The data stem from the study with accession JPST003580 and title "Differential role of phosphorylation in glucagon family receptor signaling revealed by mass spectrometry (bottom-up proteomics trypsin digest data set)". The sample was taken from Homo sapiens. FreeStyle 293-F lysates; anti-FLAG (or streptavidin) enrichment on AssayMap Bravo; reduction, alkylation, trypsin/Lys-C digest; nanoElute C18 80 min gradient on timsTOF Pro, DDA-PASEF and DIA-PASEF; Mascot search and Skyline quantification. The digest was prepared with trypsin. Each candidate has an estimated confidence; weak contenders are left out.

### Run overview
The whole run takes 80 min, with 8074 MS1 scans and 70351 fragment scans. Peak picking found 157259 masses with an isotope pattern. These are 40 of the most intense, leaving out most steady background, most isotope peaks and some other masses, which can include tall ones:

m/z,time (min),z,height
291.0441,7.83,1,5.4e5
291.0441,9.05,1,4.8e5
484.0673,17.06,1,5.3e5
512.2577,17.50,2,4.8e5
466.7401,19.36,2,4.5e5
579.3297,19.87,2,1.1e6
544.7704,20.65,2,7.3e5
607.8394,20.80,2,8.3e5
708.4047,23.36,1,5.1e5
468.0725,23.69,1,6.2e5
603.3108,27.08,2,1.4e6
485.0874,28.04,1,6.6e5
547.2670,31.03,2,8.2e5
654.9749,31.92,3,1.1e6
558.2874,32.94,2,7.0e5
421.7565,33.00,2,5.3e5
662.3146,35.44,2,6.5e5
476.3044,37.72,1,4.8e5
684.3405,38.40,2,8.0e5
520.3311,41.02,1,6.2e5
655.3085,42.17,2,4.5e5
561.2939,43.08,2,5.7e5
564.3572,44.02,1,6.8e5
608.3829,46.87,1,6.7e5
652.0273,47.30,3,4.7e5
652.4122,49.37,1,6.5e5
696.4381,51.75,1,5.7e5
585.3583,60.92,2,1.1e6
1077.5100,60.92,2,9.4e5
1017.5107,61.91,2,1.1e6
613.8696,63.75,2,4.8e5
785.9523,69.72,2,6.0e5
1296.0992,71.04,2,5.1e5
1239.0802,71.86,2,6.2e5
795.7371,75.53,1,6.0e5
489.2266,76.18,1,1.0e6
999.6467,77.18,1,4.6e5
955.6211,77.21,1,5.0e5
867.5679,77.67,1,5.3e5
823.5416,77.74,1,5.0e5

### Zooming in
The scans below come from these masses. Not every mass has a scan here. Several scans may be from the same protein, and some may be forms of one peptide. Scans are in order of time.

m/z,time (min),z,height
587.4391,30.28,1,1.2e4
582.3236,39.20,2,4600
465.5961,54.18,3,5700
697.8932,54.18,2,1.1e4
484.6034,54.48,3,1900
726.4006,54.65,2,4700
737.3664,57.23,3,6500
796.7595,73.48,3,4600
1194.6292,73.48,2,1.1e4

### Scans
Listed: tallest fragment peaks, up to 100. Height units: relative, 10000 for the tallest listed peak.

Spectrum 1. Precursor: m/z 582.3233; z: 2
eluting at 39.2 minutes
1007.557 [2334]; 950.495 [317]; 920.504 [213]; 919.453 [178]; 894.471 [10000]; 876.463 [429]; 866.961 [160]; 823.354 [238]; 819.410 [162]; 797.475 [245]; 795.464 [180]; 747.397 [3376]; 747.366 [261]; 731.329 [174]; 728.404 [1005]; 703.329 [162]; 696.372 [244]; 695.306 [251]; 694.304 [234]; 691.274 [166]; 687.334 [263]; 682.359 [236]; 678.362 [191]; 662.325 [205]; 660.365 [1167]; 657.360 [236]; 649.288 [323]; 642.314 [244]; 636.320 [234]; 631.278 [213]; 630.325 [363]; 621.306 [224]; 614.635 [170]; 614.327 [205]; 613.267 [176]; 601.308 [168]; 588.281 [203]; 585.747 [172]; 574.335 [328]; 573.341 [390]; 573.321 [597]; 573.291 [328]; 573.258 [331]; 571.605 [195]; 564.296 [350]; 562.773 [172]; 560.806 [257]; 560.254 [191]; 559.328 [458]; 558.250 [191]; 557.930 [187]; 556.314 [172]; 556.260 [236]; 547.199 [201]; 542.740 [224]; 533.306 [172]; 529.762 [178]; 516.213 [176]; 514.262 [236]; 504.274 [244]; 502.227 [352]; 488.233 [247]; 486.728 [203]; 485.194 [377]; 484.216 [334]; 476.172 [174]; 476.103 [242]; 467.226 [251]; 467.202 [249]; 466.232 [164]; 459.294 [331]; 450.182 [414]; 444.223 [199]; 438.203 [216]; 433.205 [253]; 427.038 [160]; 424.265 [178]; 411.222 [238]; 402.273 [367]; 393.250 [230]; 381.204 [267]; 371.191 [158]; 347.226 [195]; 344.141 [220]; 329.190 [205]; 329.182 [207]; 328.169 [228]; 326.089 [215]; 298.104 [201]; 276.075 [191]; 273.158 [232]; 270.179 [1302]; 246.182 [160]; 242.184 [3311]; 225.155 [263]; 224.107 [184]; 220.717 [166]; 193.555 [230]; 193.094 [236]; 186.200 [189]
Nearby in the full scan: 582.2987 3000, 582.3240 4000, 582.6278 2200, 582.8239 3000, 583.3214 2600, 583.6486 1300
Peaks accounted for: 246.182 [y2 +VK], 402.273 [y4 +GV], 459.294 [y5 +G], 573.341 [y6 +N], 660.365 [y7 +S], 747.397 [y8 +S], 894.471 [y9 +F], 1007.557 [y10 +L], 270.179 [b2 +[Carbamidomethyl]-VL], 504.274 [b4 +FS], 819.410 [b8], 556.314 [y6-NH3], 876.463 [y9-H2O], 687.334 [b6-H2O], 242.184 [a2], 573.321 [parent-H2O(2+)]
Candidates, best first:
* [Carbamidomethyl]-VLFSSNGGVVK	fairly confident, 85%
* something else	doubtful, 15%

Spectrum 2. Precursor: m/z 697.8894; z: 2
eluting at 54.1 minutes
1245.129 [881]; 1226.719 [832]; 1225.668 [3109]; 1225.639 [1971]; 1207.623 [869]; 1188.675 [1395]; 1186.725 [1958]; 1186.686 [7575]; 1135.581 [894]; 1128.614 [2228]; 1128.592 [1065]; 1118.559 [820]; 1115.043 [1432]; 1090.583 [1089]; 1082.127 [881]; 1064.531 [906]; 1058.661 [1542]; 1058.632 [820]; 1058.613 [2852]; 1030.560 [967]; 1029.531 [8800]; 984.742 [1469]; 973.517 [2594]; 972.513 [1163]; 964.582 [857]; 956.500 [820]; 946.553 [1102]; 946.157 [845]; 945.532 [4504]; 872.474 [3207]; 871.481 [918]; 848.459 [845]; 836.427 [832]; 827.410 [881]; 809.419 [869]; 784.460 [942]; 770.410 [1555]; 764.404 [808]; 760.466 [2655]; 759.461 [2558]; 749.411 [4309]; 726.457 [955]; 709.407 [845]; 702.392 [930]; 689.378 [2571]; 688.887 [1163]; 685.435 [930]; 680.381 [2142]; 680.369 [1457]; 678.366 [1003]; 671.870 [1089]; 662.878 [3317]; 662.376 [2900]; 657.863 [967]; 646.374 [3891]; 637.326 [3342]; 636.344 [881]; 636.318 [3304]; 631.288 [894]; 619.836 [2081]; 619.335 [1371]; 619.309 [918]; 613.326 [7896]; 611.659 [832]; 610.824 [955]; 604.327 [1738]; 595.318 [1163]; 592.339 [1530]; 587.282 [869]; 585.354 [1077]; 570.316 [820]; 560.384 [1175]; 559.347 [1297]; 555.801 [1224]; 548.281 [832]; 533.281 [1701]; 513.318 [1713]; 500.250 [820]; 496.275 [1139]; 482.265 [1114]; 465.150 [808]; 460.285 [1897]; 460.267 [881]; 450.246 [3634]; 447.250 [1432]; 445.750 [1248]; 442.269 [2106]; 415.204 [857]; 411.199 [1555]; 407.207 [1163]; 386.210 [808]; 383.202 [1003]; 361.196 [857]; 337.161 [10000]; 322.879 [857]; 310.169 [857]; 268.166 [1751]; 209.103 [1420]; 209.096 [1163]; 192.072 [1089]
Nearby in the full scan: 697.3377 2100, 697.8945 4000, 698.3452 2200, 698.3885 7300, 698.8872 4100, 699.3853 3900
Peaks accounted for: 460.285 [y4], 559.347 [y5 +V], 646.374 [y6 +S], 759.461 [y7 +L], 945.532 [y8 +W], 1058.632 [y9 +L], 1186.686 [y10 +Q], 662.376 [y11(2+) +H], 209.103 [b2 +AH], 337.161 [b3 +Q], 450.246 [b4 +L], 636.318 [b5 +W], 749.411 [b6 +L], 836.427 [b7 +S], 1064.531 [b9 +VE], 1135.581 [b10 +A], 442.269 [y4-H2O], 619.309 [b5-NH3], 1118.559 [b10-NH3], 688.887 [parent-H2O(2+)], 689.378 [parent-NH3(2+)], 662.878 [y11(2+) M+1]
Candidates, best first:
* AHQLWLSVEALK	confident, 99%

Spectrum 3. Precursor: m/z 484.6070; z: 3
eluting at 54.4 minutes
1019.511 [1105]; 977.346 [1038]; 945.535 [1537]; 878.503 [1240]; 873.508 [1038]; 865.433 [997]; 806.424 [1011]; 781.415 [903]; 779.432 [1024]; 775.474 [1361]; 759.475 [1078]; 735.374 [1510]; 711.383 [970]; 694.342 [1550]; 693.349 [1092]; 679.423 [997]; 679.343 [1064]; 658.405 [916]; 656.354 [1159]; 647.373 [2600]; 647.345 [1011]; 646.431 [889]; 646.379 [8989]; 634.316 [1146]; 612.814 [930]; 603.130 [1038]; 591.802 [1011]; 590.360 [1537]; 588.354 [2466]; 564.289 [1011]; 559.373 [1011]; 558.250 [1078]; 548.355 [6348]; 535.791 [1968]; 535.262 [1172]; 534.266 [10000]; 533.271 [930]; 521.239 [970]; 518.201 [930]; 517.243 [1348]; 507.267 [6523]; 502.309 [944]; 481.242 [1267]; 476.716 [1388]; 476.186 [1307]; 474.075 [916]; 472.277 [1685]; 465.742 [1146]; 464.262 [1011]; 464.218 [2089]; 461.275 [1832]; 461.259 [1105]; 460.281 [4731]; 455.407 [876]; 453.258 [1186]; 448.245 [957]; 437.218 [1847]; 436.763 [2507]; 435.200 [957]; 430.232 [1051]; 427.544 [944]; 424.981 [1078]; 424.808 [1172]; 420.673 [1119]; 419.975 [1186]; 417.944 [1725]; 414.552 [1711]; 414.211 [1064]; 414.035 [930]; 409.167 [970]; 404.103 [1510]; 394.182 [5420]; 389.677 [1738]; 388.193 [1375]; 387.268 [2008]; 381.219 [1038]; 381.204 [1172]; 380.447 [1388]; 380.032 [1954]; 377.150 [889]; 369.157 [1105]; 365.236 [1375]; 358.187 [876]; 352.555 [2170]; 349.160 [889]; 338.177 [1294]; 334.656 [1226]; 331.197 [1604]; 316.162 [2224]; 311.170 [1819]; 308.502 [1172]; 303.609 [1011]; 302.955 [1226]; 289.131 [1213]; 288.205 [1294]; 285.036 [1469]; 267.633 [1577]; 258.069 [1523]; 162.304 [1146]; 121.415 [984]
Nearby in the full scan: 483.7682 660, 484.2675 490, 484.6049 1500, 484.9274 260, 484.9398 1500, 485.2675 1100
Peaks accounted for: none
Candidates, best first: no reliable match

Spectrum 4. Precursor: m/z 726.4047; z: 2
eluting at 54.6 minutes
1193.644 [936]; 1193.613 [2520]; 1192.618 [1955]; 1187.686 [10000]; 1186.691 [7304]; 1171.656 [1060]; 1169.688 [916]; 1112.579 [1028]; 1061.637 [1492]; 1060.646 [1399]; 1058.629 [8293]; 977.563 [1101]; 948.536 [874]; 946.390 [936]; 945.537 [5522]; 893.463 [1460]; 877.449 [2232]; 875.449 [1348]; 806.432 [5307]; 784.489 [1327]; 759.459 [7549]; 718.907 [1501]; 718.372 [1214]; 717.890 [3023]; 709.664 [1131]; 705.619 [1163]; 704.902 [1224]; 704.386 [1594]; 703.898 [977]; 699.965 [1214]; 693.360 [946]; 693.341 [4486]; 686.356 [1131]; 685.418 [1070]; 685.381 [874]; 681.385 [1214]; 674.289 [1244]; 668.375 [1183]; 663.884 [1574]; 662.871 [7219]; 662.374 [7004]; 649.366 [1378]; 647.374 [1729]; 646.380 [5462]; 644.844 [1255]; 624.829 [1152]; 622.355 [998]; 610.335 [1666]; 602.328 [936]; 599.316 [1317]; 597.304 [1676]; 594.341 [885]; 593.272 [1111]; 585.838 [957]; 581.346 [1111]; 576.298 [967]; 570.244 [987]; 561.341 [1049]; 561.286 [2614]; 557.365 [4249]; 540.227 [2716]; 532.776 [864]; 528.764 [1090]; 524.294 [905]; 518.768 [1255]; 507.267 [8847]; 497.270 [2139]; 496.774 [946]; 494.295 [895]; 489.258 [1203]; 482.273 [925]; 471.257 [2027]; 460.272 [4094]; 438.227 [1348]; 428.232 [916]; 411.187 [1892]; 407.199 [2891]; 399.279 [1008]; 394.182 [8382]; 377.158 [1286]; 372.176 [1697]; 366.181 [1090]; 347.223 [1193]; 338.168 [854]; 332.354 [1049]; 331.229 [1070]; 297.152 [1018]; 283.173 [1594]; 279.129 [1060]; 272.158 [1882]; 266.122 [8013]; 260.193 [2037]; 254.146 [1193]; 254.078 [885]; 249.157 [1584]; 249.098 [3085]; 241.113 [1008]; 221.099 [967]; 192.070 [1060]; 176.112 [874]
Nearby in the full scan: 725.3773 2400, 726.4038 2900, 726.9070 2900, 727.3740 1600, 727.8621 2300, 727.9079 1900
Against scan 2, the neutral mass is about 57.03 Da heavier. Shared peaks include that scan's y6, y7, y8, y9, y10 and y11(2+). Shifted by that mass: that scan's b3 to 394.182, b4 to 507.267, b5 to 693.341, b6 to 806.432, b7 to 893.463.
Peaks accounted for: 260.193 [y2 +LK], 331.229 [y3 +A], 460.272 [y4 +E], 646.380 [y6 +SV], 759.459 [y7 +L], 945.537 [y8 +W], 1058.629 [y9 +L], 1186.691 [y10 +Q], 662.374 [y11(2+) +H], 266.122 [b2 +[Carbamidomethyl]-AH], 394.182 [b3 +Q], 507.267 [b4 +L], 693.341 [b5 +W], 806.432 [b6 +L], 893.463 [b7 +S], 496.774 [b8(2+) +V], 561.286 [b9(2+) +E], 1192.618 [b10 +A], 377.158 [b3-NH3], 489.258 [b4-H2O], 875.449 [b7-H2O], 438.227 [b7-H2O(2+)], 644.844 [b11-NH3(2+)], 717.890 [parent-NH3(2+)], 428.232 [internal QLW], 662.871 [y11(2+) M+1], 1187.686 [y10 M+1], 1193.613 [b10 M+1]
Candidates, best first:
* [Carbamidomethyl]-AHQLWLSVEALK	leaning, 80%
* something else	doubtful, 20%

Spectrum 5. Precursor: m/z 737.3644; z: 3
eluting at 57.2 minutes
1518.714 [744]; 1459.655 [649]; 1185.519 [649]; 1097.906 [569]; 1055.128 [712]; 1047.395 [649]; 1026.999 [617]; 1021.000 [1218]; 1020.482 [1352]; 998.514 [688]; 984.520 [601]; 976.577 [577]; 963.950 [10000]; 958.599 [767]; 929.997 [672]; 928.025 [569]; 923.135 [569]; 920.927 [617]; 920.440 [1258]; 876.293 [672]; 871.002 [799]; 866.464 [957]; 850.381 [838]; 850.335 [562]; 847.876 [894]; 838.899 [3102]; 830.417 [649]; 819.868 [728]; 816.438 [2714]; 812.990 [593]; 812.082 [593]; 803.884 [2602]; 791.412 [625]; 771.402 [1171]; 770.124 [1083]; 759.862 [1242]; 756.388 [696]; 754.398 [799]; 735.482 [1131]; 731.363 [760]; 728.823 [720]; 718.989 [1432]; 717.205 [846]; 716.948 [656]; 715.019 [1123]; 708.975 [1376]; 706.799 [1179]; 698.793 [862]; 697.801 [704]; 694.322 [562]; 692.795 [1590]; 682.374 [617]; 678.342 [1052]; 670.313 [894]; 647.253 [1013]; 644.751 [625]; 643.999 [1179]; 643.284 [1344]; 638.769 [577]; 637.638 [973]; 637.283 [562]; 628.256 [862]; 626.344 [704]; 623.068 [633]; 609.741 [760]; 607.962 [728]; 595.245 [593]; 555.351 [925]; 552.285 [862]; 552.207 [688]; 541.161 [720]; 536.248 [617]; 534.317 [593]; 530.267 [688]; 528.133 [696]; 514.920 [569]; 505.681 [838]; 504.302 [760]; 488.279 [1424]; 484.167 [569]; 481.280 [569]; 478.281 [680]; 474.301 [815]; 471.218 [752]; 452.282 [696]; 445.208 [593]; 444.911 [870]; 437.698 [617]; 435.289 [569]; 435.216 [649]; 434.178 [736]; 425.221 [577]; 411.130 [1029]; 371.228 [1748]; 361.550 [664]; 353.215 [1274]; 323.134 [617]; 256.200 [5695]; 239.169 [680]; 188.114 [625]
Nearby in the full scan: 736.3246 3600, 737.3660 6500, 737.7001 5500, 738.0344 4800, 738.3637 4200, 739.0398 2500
Peaks accounted for: 816.438 [y8], 678.342 [y12(2+)], 1518.714 [y13 +Y], 759.862 [y13(2+)], 838.899 [y15(2+) +AS], 920.440 [y16(2+) +Y], 963.950 [y17(2+) +S], 1020.482 [y18(2+) +L], 371.228 [b3 +[Carbamidomethyl]-LLS], 353.215 [b3-H2O], 256.200 [a2], 731.363 [parent-H2O(3+)], 411.130 [internal SYC[Carbamidomethyl]]
Candidates, best first:
* [Carbamidomethyl]-LLSYASYC[Carbamidomethyl]IEHGDLELAAK	doubtful, 35%
* something else	leaning, 65%

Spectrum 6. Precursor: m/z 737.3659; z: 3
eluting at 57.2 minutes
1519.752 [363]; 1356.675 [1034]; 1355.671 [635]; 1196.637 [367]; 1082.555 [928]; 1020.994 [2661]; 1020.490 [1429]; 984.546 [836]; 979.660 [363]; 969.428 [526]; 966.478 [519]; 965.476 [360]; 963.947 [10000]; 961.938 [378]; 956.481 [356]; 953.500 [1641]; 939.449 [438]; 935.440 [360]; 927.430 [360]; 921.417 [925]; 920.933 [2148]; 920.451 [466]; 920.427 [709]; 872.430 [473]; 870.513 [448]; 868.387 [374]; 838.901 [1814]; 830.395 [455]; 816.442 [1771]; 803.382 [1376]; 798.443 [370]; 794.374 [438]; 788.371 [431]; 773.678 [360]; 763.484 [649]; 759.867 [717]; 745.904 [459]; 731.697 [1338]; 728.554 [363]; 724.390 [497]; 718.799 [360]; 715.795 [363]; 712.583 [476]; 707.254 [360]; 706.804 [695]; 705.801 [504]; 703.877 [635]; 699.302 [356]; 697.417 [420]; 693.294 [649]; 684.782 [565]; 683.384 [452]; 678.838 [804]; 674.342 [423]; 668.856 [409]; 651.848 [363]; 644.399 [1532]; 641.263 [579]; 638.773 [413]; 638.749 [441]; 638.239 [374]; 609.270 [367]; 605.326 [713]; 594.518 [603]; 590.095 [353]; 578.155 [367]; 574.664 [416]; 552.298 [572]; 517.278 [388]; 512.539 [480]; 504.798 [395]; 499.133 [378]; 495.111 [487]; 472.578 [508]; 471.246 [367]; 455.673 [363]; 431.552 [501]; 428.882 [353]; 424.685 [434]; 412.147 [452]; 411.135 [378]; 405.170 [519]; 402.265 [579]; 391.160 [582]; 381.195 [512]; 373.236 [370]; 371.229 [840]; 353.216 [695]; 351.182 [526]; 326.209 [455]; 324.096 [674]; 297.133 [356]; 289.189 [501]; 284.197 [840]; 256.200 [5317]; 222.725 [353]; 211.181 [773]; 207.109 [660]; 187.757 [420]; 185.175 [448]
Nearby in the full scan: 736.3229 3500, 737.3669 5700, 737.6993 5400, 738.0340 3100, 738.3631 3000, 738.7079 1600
Peaks accounted for: 289.189 [y3 +AAK], 402.265 [y4 +L], 644.399 [y6 +LE], 816.442 [y8 +GD], 953.500 [y9 +H], 1082.555 [y10 +E], 1355.671 [y12 +C[Carbamidomethyl]I], 759.867 [y13(2+) +Y], 803.382 [y14(2+) +S], 838.901 [y15(2+) +A], 920.427 [y16(2+) +Y], 963.947 [y17(2+) +S], 1020.490 [y18(2+) +L], 284.197 [b2 +[Carbamidomethyl]-LL], 371.229 [b3 +S], 605.326 [b5 +YA], 798.443 [y8-H2O], 794.374 [y14-H2O(2+)], 830.395 [y15-NH3(2+)], 353.216 [b3-H2O], 674.342 [b6-H2O], 256.200 [a2], 731.697 [parent-NH3(3+)], 411.135 [internal SYC[Carbamidomethyl]], 471.246 [internal DLEL], 1020.994 [y18(2+) M+1], 1356.675 [y12 M+1]
Candidates, best first:
* [Carbamidomethyl]-LLSYASYC[Carbamidomethyl]IEHGDLELAAK	fairly confident, 85%
* something else	doubtful, 15%

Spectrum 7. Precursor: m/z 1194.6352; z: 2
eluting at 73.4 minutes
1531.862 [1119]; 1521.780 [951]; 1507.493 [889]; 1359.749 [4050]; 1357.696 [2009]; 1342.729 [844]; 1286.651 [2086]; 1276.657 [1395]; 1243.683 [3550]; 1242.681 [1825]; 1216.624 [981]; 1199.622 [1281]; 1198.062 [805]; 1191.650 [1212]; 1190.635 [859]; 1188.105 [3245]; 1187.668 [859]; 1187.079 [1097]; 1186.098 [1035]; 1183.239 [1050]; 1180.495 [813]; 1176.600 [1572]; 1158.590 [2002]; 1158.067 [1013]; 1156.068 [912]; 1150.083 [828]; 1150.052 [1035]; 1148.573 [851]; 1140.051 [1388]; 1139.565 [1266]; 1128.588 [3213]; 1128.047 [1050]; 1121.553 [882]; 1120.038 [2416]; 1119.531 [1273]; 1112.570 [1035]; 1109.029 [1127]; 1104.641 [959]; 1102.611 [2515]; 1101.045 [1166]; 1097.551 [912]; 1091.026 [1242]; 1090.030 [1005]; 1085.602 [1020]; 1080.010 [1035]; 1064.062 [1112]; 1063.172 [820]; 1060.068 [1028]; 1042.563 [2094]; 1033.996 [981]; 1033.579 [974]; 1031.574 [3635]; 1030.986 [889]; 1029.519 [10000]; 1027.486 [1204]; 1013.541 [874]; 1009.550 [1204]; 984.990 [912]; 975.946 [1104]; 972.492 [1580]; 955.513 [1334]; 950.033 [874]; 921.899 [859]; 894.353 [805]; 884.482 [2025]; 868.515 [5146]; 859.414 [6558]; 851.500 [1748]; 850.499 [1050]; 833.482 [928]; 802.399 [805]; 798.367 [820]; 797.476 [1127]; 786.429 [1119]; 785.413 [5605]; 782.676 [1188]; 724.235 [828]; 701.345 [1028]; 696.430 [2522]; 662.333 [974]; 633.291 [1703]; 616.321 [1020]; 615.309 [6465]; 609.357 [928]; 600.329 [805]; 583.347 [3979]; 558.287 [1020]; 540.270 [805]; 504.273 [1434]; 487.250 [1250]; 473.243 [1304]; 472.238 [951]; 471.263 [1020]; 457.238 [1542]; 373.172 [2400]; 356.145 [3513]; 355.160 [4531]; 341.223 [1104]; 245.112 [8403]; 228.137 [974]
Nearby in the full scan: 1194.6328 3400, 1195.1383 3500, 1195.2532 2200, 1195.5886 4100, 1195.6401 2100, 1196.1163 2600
Peaks accounted for: 245.112 [y2 +PE], 373.172 [y3 +Q], 472.238 [y4 +V], 701.345 [y6 +TQ], 802.399 [y7 +T], 859.414 [y8 +G], 972.492 [y9 +I], 1029.519 [y10 +G], 1128.588 [y11 +V], 1199.622 [y12 +A], 1286.651 [y13 +S], 1357.696 [y14 +A], 341.223 [b3 +QIV], 583.347 [b5 +EI], 696.430 [b6 +L], 797.476 [b7 +T], 868.515 [b8 +A], 1031.574 [b9 +Y], 1102.611 [b10 +A], 1359.749 [b13 +SAV], 355.160 [y3-H2O], 356.145 [y3-NH3], 850.499 [b8-H2O], 1242.681 [b12-H2O], 1342.729 [b13-NH3], 457.238 [internal TQVQ]
Candidates, best first:
* QIVEILTAYASAVGIGTTQVQPE	fairly confident, 95%

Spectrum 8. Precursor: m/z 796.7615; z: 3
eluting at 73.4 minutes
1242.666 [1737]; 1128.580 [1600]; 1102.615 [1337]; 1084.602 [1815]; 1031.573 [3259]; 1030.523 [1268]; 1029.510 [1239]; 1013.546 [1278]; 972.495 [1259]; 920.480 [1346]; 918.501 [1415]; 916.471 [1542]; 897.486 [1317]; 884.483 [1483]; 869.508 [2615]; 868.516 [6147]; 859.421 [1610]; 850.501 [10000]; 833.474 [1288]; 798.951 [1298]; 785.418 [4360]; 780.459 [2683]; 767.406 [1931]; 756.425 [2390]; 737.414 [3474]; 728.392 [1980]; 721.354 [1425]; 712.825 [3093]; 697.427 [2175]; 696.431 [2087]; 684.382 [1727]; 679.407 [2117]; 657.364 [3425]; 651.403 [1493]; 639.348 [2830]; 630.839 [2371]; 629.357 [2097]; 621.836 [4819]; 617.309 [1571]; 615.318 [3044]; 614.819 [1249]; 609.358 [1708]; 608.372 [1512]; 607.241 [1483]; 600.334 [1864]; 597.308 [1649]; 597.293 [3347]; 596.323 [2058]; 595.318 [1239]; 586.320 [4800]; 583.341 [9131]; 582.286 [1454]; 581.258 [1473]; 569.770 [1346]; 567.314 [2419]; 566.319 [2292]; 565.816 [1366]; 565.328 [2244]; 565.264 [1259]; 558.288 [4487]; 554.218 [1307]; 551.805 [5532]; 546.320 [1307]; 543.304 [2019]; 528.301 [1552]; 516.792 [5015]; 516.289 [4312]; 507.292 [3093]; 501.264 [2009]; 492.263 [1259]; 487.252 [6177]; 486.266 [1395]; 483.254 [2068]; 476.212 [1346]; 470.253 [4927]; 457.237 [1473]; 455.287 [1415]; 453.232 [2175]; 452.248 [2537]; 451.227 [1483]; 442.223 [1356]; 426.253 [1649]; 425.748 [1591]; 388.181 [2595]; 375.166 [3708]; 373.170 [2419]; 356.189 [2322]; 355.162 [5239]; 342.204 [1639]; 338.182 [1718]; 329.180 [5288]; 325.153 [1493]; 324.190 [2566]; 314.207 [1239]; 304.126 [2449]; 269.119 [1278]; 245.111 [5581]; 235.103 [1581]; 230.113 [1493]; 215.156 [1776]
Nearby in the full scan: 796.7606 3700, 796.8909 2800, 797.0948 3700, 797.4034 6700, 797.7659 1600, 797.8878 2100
The same neutral mass as scan 7, in a different charge state and at about the same time. The peaks in common include that scan's b9, b10, y2, y3, y8, y9, y10 and y11.
Peaks accounted for: 245.111 [y2 +PE], 373.170 [y3 +Q], 859.421 [y8], 972.495 [y9 +I], 1029.510 [y10 +G], 1128.580 [y11 +V], 470.253 [b4], 583.341 [b5 +I], 696.431 [b6 +L], 868.516 [b8 +TA], 1031.573 [b9 +Y], 1102.615 [b10 +A], 355.162 [y3-H2O], 582.286 [y5-H2O], 324.190 [b3-NH3], 452.248 [b4-H2O], 453.232 [b4-NH3], 565.328 [b5-H2O], 566.319 [b5-NH3], 679.407 [b6-NH3], 780.459 [b7-NH3], 850.501 [b8-H2O], 1084.602 [b10-H2O], 1242.666 [b12-H2O], 230.113 [internal ASA], 329.180 [internal TQV], 342.204 [internal IVE], 356.189 [internal QVQ], 388.181 [internal GTTQ], 455.287 [internal IVEI], 457.237 [internal TQVQ], 1030.523 [y10 M+1]
Candidates, best first:
* QIVEILTAYASAVGIGTTQVQPE	confident, 99%

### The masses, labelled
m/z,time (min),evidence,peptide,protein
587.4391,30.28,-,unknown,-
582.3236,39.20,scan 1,[Carbamidomethyl]-VLFSSNGGVVK,PTBP1
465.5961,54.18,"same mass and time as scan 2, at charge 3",AHQLWLSVEALK,IMMT
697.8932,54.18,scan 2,AHQLWLSVEALK,IMMT
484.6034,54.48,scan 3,unknown,-
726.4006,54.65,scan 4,[Carbamidomethyl]-AHQLWLSVEALK (uncertain),"IMMT, if the peptide is right"
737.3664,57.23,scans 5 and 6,[Carbamidomethyl]-LLSYASYC[Carbamidomethyl]IEHGDLELAAK,IMMT
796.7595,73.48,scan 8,QIVEILTAYASAVGIGTTQVQPE,IMMT
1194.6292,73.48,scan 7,QIVEILTAYASAVGIGTTQVQPE,IMMT

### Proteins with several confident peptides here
- Scans 2, 6, 7 and 8: 3 peptides of MICOS complex subunit MIC60 (IMMT, Q16891). These scans cover residues 566-577, 690-708 and 736-758 of its 758 residues. Scans 4 and 5 may belong here too.